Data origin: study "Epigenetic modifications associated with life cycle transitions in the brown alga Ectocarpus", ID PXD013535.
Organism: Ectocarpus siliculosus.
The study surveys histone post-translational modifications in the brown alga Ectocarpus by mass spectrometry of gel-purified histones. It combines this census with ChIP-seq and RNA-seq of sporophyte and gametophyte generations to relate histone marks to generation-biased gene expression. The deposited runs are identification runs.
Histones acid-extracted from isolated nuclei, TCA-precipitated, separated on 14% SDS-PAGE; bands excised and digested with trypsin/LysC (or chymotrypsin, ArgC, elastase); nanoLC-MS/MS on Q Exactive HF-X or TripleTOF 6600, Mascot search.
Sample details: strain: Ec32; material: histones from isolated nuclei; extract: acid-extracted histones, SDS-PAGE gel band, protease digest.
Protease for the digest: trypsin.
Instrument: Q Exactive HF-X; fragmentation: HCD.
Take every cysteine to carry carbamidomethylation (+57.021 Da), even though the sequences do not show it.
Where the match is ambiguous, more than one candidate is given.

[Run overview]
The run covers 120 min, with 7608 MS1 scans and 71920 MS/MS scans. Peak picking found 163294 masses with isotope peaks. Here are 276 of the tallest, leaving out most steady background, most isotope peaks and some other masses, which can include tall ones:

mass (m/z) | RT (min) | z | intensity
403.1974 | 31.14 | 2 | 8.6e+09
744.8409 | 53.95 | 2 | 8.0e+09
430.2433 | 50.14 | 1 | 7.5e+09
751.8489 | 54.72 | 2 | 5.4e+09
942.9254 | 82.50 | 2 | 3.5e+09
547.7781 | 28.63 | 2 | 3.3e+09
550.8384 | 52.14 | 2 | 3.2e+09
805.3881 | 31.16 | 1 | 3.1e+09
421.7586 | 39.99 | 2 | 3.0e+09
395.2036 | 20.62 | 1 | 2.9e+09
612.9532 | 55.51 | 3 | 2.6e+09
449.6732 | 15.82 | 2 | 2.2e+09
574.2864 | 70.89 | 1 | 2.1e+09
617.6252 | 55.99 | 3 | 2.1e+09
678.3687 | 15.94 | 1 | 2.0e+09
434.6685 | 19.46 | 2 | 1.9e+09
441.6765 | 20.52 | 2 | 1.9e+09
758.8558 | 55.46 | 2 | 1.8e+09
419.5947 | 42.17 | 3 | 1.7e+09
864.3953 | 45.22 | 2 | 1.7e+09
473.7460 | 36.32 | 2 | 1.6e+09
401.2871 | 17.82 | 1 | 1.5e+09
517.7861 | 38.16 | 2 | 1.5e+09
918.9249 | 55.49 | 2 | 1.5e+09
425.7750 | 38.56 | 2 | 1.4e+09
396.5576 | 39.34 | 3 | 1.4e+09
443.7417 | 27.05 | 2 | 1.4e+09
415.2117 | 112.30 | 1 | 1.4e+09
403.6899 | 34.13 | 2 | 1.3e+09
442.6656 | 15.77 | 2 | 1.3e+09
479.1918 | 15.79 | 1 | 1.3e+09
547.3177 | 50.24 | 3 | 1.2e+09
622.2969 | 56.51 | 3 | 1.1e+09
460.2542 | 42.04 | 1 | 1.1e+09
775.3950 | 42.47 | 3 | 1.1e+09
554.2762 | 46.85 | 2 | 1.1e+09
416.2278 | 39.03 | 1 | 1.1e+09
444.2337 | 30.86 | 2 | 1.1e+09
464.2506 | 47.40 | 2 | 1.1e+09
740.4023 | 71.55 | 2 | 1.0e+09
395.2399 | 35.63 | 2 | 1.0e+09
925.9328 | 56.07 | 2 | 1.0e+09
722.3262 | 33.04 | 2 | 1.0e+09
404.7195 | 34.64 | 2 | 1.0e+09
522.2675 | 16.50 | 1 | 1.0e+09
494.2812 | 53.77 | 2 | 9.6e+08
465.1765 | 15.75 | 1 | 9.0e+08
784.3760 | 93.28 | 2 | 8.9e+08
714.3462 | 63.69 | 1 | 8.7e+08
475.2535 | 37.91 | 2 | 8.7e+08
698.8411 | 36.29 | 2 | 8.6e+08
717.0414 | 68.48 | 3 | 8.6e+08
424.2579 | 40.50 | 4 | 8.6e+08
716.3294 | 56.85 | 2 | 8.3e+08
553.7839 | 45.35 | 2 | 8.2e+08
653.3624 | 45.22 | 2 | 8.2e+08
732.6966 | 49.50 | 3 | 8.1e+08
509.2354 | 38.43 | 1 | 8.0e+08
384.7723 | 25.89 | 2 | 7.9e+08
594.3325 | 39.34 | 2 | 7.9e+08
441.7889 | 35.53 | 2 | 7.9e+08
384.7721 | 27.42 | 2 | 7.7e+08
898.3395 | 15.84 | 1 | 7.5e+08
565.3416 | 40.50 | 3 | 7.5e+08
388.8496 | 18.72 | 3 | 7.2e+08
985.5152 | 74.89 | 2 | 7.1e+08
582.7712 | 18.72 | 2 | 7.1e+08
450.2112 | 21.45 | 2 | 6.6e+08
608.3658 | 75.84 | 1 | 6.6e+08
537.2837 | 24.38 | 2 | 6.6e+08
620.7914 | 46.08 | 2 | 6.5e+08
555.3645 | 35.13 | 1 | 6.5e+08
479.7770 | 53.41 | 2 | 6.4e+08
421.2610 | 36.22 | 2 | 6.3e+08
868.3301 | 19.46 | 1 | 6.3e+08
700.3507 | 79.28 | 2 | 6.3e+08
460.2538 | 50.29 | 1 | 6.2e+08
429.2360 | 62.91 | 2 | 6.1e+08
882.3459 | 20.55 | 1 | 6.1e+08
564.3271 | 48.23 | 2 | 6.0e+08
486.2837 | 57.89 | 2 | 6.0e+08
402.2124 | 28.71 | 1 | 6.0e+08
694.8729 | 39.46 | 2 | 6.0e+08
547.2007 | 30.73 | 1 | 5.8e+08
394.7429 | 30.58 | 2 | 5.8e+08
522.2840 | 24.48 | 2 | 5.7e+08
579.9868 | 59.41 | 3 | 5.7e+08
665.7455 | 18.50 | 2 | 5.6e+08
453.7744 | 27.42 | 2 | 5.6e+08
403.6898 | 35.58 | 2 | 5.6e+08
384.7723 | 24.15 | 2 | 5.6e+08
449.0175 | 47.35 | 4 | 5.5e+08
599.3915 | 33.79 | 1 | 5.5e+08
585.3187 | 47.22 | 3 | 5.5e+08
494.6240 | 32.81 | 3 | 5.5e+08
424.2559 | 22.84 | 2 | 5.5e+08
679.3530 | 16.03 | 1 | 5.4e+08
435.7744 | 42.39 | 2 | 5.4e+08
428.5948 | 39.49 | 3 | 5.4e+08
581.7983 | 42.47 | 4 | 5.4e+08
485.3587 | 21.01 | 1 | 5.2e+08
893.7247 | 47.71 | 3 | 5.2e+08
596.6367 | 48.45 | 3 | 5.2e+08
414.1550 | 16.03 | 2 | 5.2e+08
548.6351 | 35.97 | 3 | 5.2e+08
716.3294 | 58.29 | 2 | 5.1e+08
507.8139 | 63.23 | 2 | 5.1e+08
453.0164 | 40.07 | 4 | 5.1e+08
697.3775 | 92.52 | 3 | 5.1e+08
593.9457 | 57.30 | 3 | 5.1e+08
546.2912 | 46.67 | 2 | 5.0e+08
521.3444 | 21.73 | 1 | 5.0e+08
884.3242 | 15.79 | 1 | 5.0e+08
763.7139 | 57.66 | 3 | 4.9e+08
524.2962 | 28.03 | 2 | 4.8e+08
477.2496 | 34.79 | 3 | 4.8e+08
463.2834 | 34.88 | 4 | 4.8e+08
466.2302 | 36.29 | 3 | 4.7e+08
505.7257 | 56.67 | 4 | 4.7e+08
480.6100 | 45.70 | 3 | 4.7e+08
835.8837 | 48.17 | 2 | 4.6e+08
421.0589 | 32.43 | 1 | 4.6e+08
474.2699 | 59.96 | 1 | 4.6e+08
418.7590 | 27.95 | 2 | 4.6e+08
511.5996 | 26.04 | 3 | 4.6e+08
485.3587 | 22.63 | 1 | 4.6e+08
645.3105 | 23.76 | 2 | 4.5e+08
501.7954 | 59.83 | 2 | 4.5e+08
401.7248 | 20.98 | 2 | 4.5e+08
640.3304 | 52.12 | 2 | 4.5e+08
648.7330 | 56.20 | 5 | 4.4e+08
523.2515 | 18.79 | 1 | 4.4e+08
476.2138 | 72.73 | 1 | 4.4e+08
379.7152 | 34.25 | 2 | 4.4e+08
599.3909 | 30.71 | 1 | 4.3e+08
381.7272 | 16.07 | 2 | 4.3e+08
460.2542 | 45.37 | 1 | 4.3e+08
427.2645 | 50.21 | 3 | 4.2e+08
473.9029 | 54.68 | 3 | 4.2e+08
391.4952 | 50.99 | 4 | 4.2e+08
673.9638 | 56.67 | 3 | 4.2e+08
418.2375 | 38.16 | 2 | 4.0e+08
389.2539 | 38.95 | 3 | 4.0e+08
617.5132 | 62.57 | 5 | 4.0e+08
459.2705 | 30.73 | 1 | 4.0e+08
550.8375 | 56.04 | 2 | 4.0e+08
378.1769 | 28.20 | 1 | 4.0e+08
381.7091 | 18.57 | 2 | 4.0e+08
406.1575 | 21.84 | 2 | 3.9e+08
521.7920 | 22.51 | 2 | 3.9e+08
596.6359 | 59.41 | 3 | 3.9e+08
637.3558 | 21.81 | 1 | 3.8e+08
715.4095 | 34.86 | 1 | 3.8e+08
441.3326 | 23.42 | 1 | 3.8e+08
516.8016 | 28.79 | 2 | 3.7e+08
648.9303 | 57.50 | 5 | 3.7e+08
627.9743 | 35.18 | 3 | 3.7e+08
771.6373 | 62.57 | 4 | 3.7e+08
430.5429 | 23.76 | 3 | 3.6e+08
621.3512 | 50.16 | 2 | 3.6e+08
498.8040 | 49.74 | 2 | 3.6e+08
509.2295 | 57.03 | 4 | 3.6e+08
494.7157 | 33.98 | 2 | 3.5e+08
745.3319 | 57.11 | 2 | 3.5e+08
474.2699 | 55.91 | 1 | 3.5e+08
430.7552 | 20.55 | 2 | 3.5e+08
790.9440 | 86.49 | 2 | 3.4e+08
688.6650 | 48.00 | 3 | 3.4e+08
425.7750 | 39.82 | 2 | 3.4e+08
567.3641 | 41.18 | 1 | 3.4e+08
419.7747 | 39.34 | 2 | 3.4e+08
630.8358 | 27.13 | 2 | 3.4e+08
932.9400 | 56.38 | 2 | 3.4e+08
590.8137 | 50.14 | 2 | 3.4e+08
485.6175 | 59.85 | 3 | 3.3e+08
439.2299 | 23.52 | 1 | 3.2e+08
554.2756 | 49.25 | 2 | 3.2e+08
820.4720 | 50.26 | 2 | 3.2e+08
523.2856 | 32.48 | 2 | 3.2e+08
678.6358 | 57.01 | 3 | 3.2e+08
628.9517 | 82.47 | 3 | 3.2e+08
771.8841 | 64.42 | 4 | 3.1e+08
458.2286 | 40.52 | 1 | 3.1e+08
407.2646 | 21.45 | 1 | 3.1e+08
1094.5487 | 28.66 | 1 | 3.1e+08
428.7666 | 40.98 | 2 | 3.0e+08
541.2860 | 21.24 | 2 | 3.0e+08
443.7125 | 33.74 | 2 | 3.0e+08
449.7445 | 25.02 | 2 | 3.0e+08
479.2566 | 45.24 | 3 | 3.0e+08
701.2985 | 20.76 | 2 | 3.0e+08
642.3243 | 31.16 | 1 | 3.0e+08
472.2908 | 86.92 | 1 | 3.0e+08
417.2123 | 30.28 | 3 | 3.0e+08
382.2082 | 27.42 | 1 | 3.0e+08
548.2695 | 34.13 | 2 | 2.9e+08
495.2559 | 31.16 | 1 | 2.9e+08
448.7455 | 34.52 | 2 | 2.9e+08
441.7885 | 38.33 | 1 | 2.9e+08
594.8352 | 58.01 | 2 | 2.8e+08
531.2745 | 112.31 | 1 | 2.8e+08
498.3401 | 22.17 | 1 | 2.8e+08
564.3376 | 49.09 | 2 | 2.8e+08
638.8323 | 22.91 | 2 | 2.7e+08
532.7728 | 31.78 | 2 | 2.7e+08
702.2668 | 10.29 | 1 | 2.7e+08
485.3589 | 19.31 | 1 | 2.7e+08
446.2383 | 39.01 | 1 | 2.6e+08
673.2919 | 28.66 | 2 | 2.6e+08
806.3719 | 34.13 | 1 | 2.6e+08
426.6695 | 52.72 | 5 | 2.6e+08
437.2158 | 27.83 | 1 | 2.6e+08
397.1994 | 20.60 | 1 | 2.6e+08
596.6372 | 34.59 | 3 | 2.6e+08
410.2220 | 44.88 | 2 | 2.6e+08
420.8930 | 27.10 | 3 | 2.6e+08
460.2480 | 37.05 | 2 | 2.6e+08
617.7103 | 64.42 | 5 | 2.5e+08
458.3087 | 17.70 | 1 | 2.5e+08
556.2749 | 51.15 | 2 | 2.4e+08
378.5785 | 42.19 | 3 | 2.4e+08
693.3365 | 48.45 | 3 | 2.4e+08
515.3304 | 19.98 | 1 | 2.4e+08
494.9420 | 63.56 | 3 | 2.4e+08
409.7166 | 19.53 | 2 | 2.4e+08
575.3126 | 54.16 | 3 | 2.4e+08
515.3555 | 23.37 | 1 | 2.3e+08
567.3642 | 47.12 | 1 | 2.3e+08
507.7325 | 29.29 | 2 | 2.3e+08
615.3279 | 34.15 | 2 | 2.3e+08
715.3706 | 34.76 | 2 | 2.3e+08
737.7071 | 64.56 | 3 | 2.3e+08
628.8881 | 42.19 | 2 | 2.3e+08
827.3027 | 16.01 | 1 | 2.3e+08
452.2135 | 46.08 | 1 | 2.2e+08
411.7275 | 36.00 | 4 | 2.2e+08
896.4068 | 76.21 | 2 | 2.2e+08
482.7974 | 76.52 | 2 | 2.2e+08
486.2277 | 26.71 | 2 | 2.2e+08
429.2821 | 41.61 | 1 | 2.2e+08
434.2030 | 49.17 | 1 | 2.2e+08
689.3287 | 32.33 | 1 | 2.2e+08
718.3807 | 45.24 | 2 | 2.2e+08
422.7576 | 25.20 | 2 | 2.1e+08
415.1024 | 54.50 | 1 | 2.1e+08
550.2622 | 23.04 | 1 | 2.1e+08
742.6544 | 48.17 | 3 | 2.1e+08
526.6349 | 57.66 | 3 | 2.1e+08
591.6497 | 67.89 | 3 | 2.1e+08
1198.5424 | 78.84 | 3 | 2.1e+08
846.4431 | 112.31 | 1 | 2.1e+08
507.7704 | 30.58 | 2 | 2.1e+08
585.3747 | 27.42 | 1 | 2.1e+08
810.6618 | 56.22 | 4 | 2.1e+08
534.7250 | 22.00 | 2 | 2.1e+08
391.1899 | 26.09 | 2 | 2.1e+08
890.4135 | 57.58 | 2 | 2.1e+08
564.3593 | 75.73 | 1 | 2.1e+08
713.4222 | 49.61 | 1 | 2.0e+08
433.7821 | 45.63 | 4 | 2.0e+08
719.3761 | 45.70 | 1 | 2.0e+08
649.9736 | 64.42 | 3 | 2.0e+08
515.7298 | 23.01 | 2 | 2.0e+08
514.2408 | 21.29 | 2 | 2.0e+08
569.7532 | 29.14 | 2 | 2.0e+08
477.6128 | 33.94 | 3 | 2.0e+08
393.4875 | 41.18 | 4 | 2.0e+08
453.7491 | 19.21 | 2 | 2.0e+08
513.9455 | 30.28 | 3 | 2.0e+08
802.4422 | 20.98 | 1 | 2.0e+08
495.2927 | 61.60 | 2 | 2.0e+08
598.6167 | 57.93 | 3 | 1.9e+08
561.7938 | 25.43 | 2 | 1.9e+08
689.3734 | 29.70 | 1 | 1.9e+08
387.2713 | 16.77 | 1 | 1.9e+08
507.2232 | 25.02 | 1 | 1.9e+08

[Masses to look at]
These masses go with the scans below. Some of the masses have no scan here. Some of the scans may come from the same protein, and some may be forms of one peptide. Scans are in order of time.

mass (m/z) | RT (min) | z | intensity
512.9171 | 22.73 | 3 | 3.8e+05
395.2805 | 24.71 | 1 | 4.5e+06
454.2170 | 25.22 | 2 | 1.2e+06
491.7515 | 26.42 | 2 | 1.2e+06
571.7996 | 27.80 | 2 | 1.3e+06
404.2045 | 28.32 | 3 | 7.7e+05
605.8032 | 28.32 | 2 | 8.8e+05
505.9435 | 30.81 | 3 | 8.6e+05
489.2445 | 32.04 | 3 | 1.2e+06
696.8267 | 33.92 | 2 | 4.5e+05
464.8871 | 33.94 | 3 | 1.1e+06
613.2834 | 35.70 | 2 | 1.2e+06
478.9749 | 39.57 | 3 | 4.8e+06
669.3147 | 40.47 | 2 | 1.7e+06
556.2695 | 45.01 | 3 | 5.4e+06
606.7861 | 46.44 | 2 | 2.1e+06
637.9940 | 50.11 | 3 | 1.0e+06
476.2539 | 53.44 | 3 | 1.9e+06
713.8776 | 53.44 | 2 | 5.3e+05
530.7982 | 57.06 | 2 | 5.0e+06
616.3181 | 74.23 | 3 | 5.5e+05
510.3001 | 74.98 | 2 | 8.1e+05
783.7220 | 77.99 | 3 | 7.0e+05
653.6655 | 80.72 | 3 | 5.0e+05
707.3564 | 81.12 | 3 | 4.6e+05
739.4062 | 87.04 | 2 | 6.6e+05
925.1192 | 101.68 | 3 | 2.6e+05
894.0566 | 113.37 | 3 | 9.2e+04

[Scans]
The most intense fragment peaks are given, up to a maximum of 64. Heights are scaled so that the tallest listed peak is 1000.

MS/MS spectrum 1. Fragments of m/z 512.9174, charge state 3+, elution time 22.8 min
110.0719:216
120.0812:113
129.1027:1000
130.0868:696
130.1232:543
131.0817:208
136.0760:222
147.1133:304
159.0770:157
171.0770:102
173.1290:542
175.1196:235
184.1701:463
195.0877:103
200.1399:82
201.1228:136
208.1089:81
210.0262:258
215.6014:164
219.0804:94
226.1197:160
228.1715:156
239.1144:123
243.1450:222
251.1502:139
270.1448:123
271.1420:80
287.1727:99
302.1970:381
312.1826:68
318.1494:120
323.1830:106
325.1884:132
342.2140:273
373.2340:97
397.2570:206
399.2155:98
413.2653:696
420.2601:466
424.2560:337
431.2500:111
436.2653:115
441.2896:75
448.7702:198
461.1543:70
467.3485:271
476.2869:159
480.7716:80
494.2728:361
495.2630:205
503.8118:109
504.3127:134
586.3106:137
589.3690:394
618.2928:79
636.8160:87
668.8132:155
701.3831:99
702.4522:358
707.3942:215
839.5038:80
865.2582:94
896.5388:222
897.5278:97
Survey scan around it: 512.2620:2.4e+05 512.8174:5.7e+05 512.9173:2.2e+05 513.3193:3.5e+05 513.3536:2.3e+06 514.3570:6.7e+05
Potential peptides:
* TVTHEEAM[Oxidation]EFAKK: probable
Source protein: Rab11A, RAB family GTPase (Rab11A, D8LQC1)
Explained peaks:
Imm-H	110.0719
Imm-F	120.0812
y1-18	129.1027
y1-17	130.0868
y1	147.1133
a2	173.1290
b2	201.1228
y4-17	476.2869
y10^2	618.2928
y11-64^2	636.8160
y11^2	668.8132

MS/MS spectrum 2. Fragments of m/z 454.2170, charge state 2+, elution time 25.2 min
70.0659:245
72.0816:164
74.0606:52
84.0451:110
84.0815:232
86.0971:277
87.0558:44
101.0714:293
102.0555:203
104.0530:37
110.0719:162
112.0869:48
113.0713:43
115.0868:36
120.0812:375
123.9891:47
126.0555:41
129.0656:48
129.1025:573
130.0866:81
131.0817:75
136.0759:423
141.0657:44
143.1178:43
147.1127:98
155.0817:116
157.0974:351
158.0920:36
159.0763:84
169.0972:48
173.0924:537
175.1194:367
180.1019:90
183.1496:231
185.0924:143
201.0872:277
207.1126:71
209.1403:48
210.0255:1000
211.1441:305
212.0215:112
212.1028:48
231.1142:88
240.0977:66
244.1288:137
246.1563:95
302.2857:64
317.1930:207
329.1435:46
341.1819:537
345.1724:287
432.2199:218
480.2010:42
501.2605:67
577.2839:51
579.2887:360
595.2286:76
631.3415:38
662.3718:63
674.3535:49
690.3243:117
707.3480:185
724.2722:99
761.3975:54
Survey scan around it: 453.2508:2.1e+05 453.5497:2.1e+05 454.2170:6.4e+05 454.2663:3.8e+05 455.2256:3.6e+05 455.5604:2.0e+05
Potential peptides:
* AEQFDAAR: confident
Source protein: Sugar phosphate transporter domain-containing protein (Esi_0154_0044, D7FL66)
Explained peaks:
Imm-E-18	84.0451
Imm-Q	101.0714
Imm-E	102.0555
Imm-R-17	112.0869
Imm-F	120.0812
y1-17	158.0920
a2	173.0924
y1	175.1194
b2	201.0872
y2	246.1563
y3	317.1930
b3	329.1435
y6-18^2	345.1724
y4	432.2199
y5	579.2887
y6-17	690.3243
y6	707.3480

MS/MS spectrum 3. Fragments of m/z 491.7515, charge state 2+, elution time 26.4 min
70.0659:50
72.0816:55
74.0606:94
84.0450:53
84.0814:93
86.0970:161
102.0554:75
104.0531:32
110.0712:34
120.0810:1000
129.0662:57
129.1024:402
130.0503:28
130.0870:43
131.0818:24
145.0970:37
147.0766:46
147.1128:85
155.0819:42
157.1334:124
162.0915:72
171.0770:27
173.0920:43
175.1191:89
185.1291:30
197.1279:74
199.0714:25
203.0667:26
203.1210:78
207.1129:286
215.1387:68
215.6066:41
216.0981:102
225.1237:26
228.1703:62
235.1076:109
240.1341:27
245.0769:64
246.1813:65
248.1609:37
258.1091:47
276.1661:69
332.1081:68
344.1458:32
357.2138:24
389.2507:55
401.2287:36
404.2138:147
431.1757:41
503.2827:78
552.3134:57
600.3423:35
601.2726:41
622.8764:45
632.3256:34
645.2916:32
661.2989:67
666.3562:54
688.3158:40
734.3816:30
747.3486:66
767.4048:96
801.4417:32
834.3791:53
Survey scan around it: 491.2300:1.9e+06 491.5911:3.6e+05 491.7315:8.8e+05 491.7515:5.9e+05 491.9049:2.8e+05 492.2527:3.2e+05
Potential peptides:
* TNTNYITR: confident
Source protein: Sugar phosphate transporter domain-containing protein (Esi_0154_0044, D7FL66)
Explained peaks:
a1	74.0606
Imm-L/I	86.0970
y1	175.1191
b2-17	199.0714
b2	216.0981
y2	276.1661
y3	389.2507
y4	552.3134
y5	666.3562
y6	767.4048

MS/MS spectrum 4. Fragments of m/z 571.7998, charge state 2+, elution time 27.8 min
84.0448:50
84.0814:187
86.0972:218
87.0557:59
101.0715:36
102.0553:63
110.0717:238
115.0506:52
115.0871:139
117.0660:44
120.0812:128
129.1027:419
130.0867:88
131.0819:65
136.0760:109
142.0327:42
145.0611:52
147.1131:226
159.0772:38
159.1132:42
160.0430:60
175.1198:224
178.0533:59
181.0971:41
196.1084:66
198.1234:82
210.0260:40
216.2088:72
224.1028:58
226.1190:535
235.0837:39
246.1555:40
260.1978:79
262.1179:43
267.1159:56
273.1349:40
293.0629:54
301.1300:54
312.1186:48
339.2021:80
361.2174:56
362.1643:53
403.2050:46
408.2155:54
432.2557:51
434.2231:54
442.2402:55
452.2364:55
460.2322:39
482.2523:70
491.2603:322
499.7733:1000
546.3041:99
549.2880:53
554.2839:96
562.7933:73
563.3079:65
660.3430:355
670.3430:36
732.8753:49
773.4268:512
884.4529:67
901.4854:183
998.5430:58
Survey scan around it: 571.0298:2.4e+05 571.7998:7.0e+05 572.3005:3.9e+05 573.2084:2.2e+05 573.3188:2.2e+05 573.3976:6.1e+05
Potential peptides:
* GSPQLNNASVR: confident
Source protein: Heat shock protein 40 (Hsp, D8LFN1)
Explained peaks:
Imm-Q-17	84.0448
Imm-L/I	86.0972
Imm-N	87.0557
Imm-Q	101.0715
a2	117.0660
internal-AS-28	131.0819
b2	145.0611
internal-AS	159.0772
y1	175.1198
internal-PQ-28	198.1234
b3-18	224.1028
internal-PQ	226.1190
internal-PQL	339.2021
y3	361.2174
y4	432.2557
y8-18^2	442.2402
y9-17^2	491.2603
y9^2	499.7733
y5	546.3041
precursor-18^2	562.7933
y6	660.3430
y7	773.4268
y8-17	884.4529
y8	901.4854
y9	998.5430

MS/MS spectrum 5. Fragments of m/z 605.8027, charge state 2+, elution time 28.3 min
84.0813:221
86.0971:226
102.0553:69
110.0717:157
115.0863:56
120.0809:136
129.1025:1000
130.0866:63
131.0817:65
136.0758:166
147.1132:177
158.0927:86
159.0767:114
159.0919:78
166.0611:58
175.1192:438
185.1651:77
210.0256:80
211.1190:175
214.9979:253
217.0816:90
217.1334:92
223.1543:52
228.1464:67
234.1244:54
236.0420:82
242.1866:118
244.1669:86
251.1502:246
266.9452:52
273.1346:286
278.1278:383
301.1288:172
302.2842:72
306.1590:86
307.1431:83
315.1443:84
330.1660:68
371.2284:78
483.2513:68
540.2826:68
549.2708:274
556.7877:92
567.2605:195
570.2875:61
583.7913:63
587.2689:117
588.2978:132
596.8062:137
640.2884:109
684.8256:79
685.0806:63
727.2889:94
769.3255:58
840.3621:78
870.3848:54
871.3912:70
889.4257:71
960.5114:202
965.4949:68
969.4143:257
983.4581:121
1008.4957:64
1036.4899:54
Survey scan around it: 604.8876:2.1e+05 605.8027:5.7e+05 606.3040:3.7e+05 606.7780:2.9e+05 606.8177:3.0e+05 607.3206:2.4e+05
Potential peptides:
* IKEICPYCK: probable
Source protein: Methionine synthase (MTR, D7FUT0)
Explained peaks:
Imm-K-17	84.0813
Imm-L/I	86.0971
Imm-E	102.0553
y1-18	129.1025
y1-17	130.0866
Imm-Y	136.0758
y1	147.1132
b2	242.1866
y2	307.1431
b3	371.2284
y4	567.2605
y5	727.2889
y6	840.3621
y7	969.4143

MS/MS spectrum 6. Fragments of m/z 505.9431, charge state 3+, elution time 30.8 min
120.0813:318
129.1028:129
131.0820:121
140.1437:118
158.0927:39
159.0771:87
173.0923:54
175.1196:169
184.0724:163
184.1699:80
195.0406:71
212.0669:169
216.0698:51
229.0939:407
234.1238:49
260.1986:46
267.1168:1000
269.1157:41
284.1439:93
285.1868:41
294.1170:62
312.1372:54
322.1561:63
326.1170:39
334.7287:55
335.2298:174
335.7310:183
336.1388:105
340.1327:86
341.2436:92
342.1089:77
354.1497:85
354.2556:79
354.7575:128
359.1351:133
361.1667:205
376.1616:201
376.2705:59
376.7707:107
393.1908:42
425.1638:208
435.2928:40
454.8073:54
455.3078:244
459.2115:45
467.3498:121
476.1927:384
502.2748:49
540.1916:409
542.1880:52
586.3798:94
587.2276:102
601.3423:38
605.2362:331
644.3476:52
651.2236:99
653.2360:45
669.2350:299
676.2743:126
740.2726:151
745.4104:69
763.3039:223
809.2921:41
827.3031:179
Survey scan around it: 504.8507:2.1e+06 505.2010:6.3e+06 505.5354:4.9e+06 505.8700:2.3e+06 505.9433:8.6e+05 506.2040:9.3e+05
Potential peptides:
* KTIAANTATGPDLSR: possible
Source protein: Rab11A, RAB family GTPase (Rab11A, D8LQC1), if the peptide is right
Explained peaks:
y1-17	158.0927
y1	175.1196
y6	644.3476

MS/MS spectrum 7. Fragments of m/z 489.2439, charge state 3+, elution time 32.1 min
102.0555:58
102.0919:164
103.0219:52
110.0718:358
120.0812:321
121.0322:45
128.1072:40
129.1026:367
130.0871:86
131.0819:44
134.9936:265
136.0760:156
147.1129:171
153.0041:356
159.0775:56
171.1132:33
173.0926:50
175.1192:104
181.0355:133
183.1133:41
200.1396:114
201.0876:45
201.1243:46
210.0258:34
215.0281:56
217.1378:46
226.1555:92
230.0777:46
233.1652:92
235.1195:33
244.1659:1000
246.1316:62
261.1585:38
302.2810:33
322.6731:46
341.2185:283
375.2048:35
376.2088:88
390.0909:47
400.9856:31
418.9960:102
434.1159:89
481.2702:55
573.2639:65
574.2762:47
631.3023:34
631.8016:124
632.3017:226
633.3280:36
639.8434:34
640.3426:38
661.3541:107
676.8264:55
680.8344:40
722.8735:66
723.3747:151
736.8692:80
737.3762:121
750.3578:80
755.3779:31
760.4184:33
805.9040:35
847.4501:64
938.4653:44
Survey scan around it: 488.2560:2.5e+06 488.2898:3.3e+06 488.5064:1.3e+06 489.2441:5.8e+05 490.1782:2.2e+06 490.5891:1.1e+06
Potential peptides:
* IFNDESVGEEAKK: probable
Source protein: Methionine synthase (MTR, D7FUT0)
Explained peaks:
Imm-E	102.0555
Imm-F	120.0812
y1-18	129.1026
y1-17	130.0871
y1	147.1129
a2	233.1652
b2	261.1585
b3	375.2048
y6	661.3541
y12^2	676.8264
y7	760.4184
y8	847.4501

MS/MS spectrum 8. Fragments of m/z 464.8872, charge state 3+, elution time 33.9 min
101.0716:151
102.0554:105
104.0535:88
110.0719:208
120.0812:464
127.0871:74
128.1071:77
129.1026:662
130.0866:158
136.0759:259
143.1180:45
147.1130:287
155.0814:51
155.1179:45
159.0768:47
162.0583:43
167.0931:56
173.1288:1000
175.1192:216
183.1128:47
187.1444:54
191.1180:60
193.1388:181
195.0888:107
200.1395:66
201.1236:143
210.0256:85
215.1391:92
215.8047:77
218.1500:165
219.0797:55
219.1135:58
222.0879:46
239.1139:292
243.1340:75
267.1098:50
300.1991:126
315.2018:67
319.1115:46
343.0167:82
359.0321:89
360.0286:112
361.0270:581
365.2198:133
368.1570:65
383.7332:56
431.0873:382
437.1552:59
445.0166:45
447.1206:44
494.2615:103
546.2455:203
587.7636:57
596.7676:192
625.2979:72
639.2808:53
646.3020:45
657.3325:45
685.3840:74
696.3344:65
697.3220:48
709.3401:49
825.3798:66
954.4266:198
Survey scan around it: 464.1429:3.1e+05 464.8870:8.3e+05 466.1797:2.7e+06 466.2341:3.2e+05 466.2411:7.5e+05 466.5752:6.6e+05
Against scan 1, this peptide measures about 144.09 Da lighter. Shared peaks include scan 1's b2 and y1. Shifted by that mass, divided by the ion's charge: scan 1's y10^2 to 546.2455 (y9^2 here), y11^2 to 596.7676 (y10^2 here).
Potential peptides:
* TVTHEEAMEFAK: confident
Source protein: Rab11A, RAB family GTPase (Rab11A, D8LQC1)
Explained peaks:
Imm-E	102.0554
Imm-M	104.0535
Imm-H	110.0719
Imm-F	120.0812
y1-18	129.1026
y1-17	130.0866
y1	147.1130
a2	173.1288
y3^2	183.1128
internal-FA-28	191.1180
y2-18	200.1395
b2	201.1236
y2	218.1500
internal-FA	219.1135
internal-TH	239.1139
internal-HE	267.1098
y3	365.2198
internal-THE	368.1570
y4	494.2615
y9^2	546.2455
y10-18^2	587.7636
y10^2	596.7676
y5	625.2979
y11^2	646.3020
y6	696.3344
b6	697.3220
y7	825.3798
y8	954.4266

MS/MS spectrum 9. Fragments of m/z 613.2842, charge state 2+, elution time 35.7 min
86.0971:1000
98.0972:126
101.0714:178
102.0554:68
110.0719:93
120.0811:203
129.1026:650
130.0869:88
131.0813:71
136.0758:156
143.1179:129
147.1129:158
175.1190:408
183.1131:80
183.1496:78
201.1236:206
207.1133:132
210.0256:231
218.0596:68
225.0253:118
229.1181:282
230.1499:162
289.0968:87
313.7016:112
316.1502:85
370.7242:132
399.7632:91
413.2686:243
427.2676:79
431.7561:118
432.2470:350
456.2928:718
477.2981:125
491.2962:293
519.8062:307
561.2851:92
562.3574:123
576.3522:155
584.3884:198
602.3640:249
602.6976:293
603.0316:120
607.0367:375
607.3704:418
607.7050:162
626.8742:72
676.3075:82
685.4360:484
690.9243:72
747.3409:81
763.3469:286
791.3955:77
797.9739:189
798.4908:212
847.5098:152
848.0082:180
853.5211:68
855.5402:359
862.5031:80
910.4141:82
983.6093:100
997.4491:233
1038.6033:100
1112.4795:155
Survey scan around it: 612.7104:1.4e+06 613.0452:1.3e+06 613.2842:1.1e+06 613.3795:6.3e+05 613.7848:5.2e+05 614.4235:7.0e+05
Potential peptides:
* IDSFSDEPSTK: confident
Source protein: Nucleolar protein 56 (Esi_0102_0080, D7FGY0)
Explained peaks:
Imm-L/I	86.0971
Imm-E	102.0554
Imm-F	120.0811
y1-18	129.1026
y1-17	130.0869
y1	147.1129
a2	201.1236
b2	229.1181
y2-18	230.1499
b3	316.1502
y4	432.2470
y5	561.2851
y6	676.3075
y7	763.3469
y8	910.4141
y9	997.4491
y10	1112.4795

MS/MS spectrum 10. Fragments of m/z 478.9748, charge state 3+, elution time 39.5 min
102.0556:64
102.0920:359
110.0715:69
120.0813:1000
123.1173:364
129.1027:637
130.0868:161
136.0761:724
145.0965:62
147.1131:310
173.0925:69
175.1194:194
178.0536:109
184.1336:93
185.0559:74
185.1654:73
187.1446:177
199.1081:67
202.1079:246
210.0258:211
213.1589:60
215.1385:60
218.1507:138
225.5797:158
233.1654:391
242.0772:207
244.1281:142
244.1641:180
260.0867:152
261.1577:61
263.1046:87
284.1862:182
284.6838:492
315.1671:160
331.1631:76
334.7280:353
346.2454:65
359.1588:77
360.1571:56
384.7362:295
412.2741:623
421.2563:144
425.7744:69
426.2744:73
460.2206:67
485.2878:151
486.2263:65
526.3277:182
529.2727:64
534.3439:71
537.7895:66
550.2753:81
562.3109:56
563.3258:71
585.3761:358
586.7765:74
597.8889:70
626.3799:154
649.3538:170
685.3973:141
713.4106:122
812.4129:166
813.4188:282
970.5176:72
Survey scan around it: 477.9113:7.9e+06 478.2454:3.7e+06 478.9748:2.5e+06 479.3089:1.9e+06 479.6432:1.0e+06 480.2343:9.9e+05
Potential peptides: unknown

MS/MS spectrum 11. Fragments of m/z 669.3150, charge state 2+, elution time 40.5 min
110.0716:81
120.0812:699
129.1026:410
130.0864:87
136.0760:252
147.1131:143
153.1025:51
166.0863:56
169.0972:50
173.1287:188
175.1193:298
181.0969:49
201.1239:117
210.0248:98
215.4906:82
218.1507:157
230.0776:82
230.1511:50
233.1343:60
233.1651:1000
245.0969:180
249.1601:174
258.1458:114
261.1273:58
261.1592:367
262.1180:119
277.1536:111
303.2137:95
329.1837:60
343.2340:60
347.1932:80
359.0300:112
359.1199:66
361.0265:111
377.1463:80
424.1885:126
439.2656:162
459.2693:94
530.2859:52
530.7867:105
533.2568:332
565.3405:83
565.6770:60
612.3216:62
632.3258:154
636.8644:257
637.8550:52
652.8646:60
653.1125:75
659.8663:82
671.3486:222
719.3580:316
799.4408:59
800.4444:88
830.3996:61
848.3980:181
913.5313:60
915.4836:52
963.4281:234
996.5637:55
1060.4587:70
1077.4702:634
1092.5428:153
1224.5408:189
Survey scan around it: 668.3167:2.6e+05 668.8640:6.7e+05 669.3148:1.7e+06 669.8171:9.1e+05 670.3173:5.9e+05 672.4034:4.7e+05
Against scan 7, this peptide measures about 128.09 Da lighter. The peaks in common include scan 7's b2 and y1. Moved by the same mass: that scan's y6 to 533.2568 (y5 here), y7 to 632.3258 (y6 here), y8 to 719.3580 (y7 here).
Potential peptides:
* IFNDESVGEEAK: confident
Source protein: Methionine synthase (MTR, D7FUT0)
Explained peaks:
Imm-F	120.0812
y1-18	129.1026
y1-17	130.0864
y1	147.1131
y2-17	201.1239
y2	218.1507
internal-ND	230.0776
a2	233.1651
b2	261.1592
internal-FN	262.1180
y3-18	329.1837
y3	347.1932
internal-NDE	359.1199
internal-FND	377.1463
y5	533.2568
y6	632.3258
y7	719.3580
y8	848.3980
y9	963.4281
y10	1077.4702
y11	1224.5408

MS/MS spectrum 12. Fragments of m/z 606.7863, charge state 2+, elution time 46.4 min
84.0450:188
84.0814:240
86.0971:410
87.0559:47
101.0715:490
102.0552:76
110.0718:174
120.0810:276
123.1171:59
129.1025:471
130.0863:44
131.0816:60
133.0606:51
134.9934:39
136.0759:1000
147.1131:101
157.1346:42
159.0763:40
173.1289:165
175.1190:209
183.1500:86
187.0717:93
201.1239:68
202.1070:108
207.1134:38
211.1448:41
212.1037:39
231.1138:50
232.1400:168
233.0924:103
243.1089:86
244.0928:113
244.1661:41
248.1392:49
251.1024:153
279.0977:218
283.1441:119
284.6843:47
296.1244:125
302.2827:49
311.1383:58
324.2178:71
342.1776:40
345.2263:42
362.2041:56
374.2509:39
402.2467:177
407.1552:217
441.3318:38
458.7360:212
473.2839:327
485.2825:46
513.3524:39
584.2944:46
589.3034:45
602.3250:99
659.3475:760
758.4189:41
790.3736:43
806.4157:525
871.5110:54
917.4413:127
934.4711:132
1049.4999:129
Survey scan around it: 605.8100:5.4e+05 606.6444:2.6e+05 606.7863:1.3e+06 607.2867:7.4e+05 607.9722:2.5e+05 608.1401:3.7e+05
Potential peptides:
* YDQFGEAGIGR: confident
Source protein: Heat shock protein 40 (Hsp, D8LFN1)
Explained peaks:
Imm-E-18	84.0450
Imm-L/I	86.0971
Imm-Q	101.0715
Imm-E	102.0552
Imm-F	120.0810
Imm-Y	136.0759
internal-GE-28	159.0763
y1	175.1190
internal-GE	187.0717
y2	232.1400
internal-DQ	244.0928
a2	251.1024
b2	279.0977
y3	345.2263
y4	402.2467
b3	407.1552
y9-18^2	458.7360
y5	473.2839
y6	602.3250
y7	659.3475
y8	806.4157
y9-17	917.4413
y9	934.4711
y10	1049.4999

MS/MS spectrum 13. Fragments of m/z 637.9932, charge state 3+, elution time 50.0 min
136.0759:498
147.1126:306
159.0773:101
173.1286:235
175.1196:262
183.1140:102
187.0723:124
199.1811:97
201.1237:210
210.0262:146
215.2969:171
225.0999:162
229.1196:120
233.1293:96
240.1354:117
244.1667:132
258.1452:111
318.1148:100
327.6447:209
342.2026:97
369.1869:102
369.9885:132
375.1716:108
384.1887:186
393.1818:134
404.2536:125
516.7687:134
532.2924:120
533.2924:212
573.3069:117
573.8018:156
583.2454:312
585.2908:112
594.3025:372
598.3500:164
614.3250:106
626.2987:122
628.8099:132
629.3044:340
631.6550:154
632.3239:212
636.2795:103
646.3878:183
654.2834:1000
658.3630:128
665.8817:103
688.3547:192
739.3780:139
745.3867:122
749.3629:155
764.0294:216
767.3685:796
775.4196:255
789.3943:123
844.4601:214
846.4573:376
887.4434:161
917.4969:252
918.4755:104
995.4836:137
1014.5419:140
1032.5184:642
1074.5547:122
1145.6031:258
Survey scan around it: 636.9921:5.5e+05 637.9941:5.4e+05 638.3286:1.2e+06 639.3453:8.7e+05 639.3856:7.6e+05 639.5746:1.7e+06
Potential peptides:
* HSGATEALLDAAEIEKEK: confident
Source protein: Methionine synthase (MTR, D7FUT0)
Explained peaks:
y1	147.1126
internal-DA-28	159.0773
internal-DA	187.0723
internal-LD-28	201.1237
b2	225.0999
internal-LD	229.1196
y2-18	258.1452
b7^2	327.6447
internal-LLD	342.2026
b8^2	384.1887
y3	404.2536
y9^2	516.7687
y4	533.2924
y10^2	573.3069
b6	583.2454
precursor-17^3	632.3239
b7-18	636.2795
y5	646.3878
b7	654.2834
a8	739.3780
b8-18	749.3629
b8	767.3685
y6	775.4196
y7	846.4573
y8	917.4969
b10	995.4836
y9	1032.5184
y10	1145.6031

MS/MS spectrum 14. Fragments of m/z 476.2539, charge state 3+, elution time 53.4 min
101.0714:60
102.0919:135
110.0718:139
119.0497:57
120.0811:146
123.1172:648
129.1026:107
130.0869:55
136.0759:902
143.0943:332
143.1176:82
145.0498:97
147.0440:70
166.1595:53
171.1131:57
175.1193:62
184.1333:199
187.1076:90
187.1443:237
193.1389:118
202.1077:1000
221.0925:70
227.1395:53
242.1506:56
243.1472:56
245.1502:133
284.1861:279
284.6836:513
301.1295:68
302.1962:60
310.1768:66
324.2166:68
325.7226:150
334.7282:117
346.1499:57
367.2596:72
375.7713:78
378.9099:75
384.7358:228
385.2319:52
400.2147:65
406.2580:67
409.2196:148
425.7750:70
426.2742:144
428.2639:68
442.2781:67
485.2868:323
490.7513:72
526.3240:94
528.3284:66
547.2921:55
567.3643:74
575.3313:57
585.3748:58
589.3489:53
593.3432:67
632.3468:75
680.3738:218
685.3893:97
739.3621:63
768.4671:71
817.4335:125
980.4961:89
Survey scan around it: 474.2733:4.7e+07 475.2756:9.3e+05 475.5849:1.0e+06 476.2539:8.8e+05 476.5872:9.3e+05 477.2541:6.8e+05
Potential peptides:
* YGIIYHSTFIGR: confident
Source protein: Nucleolar protein 56 (Esi_0102_0080, D7FGY0)
Explained peaks:
Imm-H	110.0718
Imm-F	120.0811
Imm-Y	136.0759
y1	175.1193
b2	221.0925
y7-18^2	400.2147
y7^2	409.2196
y8^2	490.7513
y9^2	547.2921
y5-18	575.3313
y5	593.3432
y11^2	632.3468
y6	680.3738
y7	817.4335
y8	980.4961

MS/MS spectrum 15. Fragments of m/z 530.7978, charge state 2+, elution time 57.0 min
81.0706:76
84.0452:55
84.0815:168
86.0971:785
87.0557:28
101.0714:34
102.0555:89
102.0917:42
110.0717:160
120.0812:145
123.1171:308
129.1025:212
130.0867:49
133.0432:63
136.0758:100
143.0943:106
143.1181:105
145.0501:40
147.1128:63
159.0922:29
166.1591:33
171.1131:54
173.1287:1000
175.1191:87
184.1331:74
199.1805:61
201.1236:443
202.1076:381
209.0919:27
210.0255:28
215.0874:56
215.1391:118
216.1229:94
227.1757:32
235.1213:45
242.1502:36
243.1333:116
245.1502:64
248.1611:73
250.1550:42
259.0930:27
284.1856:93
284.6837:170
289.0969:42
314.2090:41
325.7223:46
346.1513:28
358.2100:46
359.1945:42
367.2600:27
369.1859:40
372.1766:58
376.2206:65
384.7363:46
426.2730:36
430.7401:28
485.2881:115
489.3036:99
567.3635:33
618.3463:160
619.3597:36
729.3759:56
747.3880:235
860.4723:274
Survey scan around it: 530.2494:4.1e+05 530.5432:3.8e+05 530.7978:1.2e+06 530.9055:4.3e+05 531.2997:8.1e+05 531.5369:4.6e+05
Potential peptides:
* SLLEELQTK: confident
Source protein: Heat shock protein 40 (Hsp, D8LFN1)
Explained peaks:
Imm-E-18	84.0452
Imm-K-17	84.0815
Imm-L/I	86.0971
Imm-Q	101.0714
Imm-E	102.0555
y1-18	129.1025
y1-17	130.0867
y1	147.1128
a2	173.1287
internal-LL-28	199.1805
b2	201.1236
internal-LE-28	215.1391
internal-LL	227.1757
internal-LQ	242.1502
internal-LE	243.1333
y2	248.1611
internal-EE	259.0930
b3	314.2090
y3-18	358.2100
y3-17	359.1945
internal-LEE	372.1766
y3	376.2206
y7^2	430.7401
y4	489.3036
y5	618.3463
y6-18	729.3759
y6	747.3880
y7	860.4723

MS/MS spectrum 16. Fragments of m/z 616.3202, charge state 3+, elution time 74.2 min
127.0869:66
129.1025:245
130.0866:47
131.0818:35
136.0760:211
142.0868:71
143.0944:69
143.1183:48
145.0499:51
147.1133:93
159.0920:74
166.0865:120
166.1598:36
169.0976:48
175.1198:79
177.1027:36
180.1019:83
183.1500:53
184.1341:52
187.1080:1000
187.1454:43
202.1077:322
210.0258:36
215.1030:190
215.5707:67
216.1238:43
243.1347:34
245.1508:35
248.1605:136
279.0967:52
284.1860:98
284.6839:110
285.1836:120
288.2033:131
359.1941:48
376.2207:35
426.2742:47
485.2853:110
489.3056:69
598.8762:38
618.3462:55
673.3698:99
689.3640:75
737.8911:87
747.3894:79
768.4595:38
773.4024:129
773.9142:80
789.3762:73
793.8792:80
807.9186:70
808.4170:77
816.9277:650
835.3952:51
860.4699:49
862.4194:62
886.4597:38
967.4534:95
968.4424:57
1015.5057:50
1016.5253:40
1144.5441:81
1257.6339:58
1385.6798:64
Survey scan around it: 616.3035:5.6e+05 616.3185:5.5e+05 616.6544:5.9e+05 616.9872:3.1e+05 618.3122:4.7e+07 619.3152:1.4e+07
Relative to scan 15, this peptide measures about 786.36 Da heavier. Shared peaks include scan 15's y1, y2, y3, y4, y5, y6 and y7.
Potential peptides:
* DVSAEERSLLEELQTK: confident
Source protein: Heat shock protein 40 (Hsp, D8LFN1)
Explained peaks:
y1-18	129.1025
y1-17	130.0866
y1	147.1133
y3-17^2	180.1019
a2	187.1080
b2	215.1030
internal-LE	243.1347
y2	248.1605
y3-17	359.1941
y3	376.2207
y4	489.3056
y5	618.3462
y11^2	673.3698
y12^2	737.8911
y6	747.3894
y13^2	773.4024
y14-18^2	807.9186
y14-17^2	808.4170
y14^2	816.9277
y7	860.4699

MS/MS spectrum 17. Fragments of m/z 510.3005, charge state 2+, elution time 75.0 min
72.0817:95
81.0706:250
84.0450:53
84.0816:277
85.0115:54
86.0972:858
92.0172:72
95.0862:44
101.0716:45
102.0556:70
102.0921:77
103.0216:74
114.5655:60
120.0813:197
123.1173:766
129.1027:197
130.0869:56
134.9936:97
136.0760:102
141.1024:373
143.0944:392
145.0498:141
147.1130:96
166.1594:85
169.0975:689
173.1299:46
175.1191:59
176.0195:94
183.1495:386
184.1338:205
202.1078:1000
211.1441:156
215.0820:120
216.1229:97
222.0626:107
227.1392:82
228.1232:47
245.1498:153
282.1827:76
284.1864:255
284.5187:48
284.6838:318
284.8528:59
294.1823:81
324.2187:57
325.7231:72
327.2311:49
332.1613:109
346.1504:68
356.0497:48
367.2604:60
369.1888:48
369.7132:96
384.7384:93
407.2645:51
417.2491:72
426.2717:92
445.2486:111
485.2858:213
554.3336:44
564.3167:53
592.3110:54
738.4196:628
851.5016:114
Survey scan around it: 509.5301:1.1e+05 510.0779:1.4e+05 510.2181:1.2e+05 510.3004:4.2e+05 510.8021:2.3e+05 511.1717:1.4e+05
Potential peptides:
* APLPSFLFK: confident
Source protein: Sugar phosphate transporter domain-containing protein (Esi_0154_0044, D7FL66)
Explained peaks:
Imm-K-17	84.0816
Imm-L/I	86.0972
Imm-F	120.0813
y1-18	129.1027
y1-17	130.0869
a2	141.1024
y1	147.1130
b2	169.0975
b3	282.1827
y2	294.1823
internal-PSF	332.1613
y6^2	369.7132
y3	407.2645
y7-18^2	417.2491
internal-LPSF	445.2486
y4	554.3336
internal-PSFLF	592.3110
y6	738.4196
y7	851.5016

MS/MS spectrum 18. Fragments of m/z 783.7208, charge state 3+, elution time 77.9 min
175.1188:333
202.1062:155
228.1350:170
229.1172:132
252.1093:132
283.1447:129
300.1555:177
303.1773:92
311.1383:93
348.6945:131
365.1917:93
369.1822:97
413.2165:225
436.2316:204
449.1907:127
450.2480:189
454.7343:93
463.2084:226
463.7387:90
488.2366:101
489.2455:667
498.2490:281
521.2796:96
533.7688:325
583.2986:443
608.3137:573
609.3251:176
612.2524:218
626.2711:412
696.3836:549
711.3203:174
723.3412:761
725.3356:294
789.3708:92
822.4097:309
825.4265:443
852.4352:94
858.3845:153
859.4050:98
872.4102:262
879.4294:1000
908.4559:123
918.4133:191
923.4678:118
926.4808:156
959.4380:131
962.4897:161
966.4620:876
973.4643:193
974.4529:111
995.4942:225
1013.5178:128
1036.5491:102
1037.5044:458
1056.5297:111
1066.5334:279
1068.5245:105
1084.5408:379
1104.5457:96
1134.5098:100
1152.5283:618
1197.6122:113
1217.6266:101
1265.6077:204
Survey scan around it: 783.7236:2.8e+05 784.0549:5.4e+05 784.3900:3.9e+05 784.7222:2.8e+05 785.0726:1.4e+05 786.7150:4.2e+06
Potential peptides:
* HNLAFLETSALDASGVDSAFQR: confident
Source protein: Rab11A, RAB family GTPase (Rab11A, D8LQC1)
Explained peaks:
y1	175.1188
internal-NL	228.1350
internal-LD	229.1172
b2	252.1093
b5-18^2	283.1447
internal-ALD	300.1555
y2	303.1773
b6^2	348.6945
b3	365.1917
b7^2	413.2165
b4	436.2316
y3	450.2480
b8-18^2	454.7343
b8^2	463.7387
b9-18^2	498.2490
y4	521.2796
b10-18^2	533.7688
b5	583.2986
y5	608.3137
b6	696.3836
y6	723.3412
y7	822.4097
b7	825.4265
y8	879.4294
b8-18	908.4559
b8	926.4808
y9	966.4620
b9-18	995.4942
y10	1037.5044
b10-18	1066.5334
b10	1084.5408
y11-18	1134.5098
y11	1152.5283
b11	1197.6122
y12	1265.6077

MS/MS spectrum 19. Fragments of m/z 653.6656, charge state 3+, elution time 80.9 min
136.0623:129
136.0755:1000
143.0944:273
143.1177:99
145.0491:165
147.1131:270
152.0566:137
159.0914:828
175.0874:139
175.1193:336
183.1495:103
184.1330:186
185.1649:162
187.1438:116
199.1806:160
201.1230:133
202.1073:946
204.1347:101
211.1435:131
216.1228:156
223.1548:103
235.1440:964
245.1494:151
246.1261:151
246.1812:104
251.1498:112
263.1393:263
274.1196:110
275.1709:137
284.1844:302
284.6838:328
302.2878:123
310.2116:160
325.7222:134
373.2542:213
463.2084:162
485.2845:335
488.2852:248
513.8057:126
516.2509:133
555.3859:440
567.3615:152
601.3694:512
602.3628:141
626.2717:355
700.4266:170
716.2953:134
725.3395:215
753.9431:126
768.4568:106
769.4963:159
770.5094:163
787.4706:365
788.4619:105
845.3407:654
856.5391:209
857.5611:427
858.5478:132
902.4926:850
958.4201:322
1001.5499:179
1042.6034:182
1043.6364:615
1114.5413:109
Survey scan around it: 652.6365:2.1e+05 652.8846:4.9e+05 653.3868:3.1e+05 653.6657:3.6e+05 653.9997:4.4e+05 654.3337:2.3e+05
Potential peptides: no reliable match

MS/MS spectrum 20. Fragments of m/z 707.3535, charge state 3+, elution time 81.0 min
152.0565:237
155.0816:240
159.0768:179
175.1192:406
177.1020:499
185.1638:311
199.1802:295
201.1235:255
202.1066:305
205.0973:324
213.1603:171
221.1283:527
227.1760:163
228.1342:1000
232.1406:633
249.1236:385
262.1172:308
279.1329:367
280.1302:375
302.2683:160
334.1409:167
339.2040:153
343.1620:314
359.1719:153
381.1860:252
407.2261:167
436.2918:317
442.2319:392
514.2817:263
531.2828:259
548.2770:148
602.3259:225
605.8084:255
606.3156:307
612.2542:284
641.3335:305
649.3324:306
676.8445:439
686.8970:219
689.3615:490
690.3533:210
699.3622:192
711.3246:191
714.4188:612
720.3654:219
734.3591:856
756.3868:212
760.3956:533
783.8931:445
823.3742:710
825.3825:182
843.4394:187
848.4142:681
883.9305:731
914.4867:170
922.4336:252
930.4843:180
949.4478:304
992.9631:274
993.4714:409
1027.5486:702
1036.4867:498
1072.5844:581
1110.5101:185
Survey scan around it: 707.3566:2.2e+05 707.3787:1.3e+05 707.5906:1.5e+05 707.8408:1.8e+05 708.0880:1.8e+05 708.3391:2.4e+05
Potential peptides:
* SASFQLGCIEPGLASAIQDR: probable
Source protein: Nucleolar protein 56 (Esi_0102_0080, D7FGY0)
Explained peaks:
b2	159.0768
y1	175.1192
y10^2	514.2817
y4	531.2828
y5	602.3259
y6	689.3615
y7	760.3956
y10	1027.5486

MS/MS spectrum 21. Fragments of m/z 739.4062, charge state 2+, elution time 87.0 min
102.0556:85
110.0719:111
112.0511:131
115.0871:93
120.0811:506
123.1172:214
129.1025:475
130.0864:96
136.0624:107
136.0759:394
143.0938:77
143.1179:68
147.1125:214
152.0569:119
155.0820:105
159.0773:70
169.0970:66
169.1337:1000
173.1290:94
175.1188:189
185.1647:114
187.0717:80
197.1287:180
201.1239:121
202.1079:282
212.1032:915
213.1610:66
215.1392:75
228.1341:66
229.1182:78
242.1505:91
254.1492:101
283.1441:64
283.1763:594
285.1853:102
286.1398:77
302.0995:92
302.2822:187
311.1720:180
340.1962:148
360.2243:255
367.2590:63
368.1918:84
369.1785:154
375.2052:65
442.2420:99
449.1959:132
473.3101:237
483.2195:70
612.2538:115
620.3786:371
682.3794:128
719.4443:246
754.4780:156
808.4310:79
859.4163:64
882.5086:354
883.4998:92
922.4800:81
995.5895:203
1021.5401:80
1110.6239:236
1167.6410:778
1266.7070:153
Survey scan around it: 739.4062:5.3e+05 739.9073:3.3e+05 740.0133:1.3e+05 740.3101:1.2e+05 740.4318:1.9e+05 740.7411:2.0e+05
Potential peptides:
* GGPVGDLYVFLNVK: confident
Source protein: Heat shock protein 40 (Hsp, D8LFN1)
Explained peaks:
Imm-F	120.0811
y1-18	129.1025
y1-17	130.0864
Imm-Y	136.0759
y1	147.1125
internal-GP	155.0820
internal-PV-28	169.1337
internal-PV	197.1287
internal-DL-28	201.1239
b3	212.1032
internal-LN	228.1341
internal-DL	229.1182
internal-GPV	254.1492
a4	283.1763
internal-GDL	286.1398
b4	311.1720
a5	340.1962
y3	360.2243
b5	368.1918
internal-PVGD	369.1785
internal-FLN	375.2052
y4	473.3101
b6	483.2195
y5	620.3786
y12^2	682.3794
y6	719.4443
y7	882.5086
y8	995.5895
y9	1110.6239
y10	1167.6410
y11	1266.7070

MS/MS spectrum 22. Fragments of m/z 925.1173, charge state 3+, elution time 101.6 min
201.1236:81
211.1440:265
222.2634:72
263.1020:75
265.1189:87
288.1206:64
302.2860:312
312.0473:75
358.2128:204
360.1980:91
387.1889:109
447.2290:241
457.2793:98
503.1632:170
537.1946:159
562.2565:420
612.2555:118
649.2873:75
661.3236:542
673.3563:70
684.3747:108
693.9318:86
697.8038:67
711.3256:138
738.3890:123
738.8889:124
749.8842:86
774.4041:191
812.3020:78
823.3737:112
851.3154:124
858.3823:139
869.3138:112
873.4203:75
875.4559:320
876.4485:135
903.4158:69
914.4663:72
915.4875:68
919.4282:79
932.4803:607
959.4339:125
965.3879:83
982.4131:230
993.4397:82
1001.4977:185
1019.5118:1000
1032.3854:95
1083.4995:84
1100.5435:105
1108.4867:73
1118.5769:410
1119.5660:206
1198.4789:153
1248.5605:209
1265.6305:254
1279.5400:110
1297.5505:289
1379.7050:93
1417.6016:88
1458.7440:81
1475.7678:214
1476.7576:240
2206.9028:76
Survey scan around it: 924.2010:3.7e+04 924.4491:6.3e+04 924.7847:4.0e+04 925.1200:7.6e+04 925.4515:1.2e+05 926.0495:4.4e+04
Potential peptides:
* EYFDEQGITDVPLFVSGTLVDQSGR with an M+1 precursor: confident
Source protein: Methionine synthase (MTR, D7FUT0)
Explained peaks:
internal-PL	211.1440
internal-FD	263.1020
a2	265.1189
internal-PLF	358.2128
internal-GITD	387.1889
y4	447.2290
internal-VPLF	457.2793
b4-18	537.1946
y5	562.2565
y6	661.3236
y14^2	738.3890
y14^2+i	738.8889
y7	774.4041
b6	812.3020
b7-18	851.3154
y8	875.4559
y9-18	914.4663
y9	932.4803
b8-17	965.3879
b8	982.4131
y10-18	1001.4977
y10	1019.5118
y11	1118.5769
b10	1198.4789
y12	1265.6305
b11-18	1279.5400
b11	1297.5505
y14-17	1458.7440
y14	1475.7678

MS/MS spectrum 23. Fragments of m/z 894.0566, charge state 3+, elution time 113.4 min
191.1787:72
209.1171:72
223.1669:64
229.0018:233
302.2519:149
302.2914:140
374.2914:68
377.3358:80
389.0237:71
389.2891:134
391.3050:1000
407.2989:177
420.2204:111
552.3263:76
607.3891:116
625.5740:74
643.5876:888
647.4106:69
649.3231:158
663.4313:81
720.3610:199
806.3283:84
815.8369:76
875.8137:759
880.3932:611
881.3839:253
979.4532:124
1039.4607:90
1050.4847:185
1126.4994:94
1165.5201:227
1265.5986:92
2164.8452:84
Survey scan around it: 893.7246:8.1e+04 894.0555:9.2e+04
Potential peptides: not identified
A peptide near this m/z would explain some peaks: AGYRDGFGASGSCEVDAVCATQSGTR (3+, m/z 893.72): y4 420.2204, y6 649.3231, y7 720.3610, y8 880.3932, b11 1039.4607, y11 1165.5201

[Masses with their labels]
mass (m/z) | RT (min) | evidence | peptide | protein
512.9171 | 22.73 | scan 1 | TVTHEEAM[Oxidation]EFAKK | Rab11A
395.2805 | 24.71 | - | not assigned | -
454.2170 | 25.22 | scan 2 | AEQFDAAR | Sugar phosphate transporter domain-containing protein (D7FL66)
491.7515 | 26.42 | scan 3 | TNTNYITR | Sugar phosphate transporter domain-containing protein (D7FL66)
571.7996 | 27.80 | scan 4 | GSPQLNNASVR | Hsp
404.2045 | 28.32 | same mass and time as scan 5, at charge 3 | IKEICPYCK | MTR
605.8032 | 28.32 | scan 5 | IKEICPYCK | MTR
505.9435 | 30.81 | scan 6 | KTIAANTATGPDLSR (uncertain) | Rab11A, if the peptide is right
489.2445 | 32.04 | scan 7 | IFNDESVGEEAKK | MTR
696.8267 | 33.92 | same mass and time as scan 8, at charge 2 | TVTHEEAMEFAK | Rab11A
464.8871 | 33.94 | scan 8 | TVTHEEAMEFAK | Rab11A
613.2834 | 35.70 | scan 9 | IDSFSDEPSTK | Nucleolar protein 56 (D7FGY0)
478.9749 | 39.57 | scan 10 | not assigned | -
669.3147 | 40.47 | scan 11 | IFNDESVGEEAK | MTR
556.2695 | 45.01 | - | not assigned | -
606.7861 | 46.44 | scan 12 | YDQFGEAGIGR | Hsp
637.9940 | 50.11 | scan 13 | HSGATEALLDAAEIEKEK | MTR
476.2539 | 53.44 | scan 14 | YGIIYHSTFIGR | Nucleolar protein 56 (D7FGY0)
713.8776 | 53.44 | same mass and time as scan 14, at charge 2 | YGIIYHSTFIGR | Nucleolar protein 56 (D7FGY0)
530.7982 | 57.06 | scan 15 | SLLEELQTK | Hsp
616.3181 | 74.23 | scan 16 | DVSAEERSLLEELQTK | Hsp
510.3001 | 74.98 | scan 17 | APLPSFLFK | Sugar phosphate transporter domain-containing protein (D7FL66)
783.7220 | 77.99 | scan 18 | HNLAFLETSALDASGVDSAFQR | Rab11A
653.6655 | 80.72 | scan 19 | not assigned | -
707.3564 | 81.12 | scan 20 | SASFQLGCIEPGLASAIQDR | Nucleolar protein 56 (D7FGY0)
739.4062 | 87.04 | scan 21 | GGPVGDLYVFLNVK | Hsp
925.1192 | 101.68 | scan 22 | EYFDEQGITDVPLFVSGTLVDQSGR with an M+1 precursor | MTR
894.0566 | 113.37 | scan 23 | not assigned | -

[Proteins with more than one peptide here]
- Scans 1, 8 and 18: 3 peptides of Rab11A, RAB family GTPase (Rab11A, D8LQC1). These scans cover residues 133-167 of its 219 residues. Scan 6 may belong here too.
- Scans 2, 3 and 17: 3 peptides of Sugar phosphate transporter domain-containing protein (Esi_0154_0044, D7FL66). These scans cover residues 127-142 and 248-256 of its 704 residues.
- Scans 4, 12, 15, 16 and 21: 5 peptides of Heat shock protein 40 (Hsp, D8LFN1). These scans cover residues 165-175, 346-359, 418-428 and 442-457 of its 480 residues.
- Scans 5, 7, 11, 13 and 22: 5 peptides of Methionine synthase (MTR, D7FUT0). These scans cover residues 158-182, 512-520, 587-604 and 959-971 of its 1224 residues.
- Scans 9, 14 and 20: 3 peptides of Nucleolar protein 56 (Esi_0102_0080, D7FGY0). These scans cover residues 91-110, 351-362 and 385-395 of its 484 residues.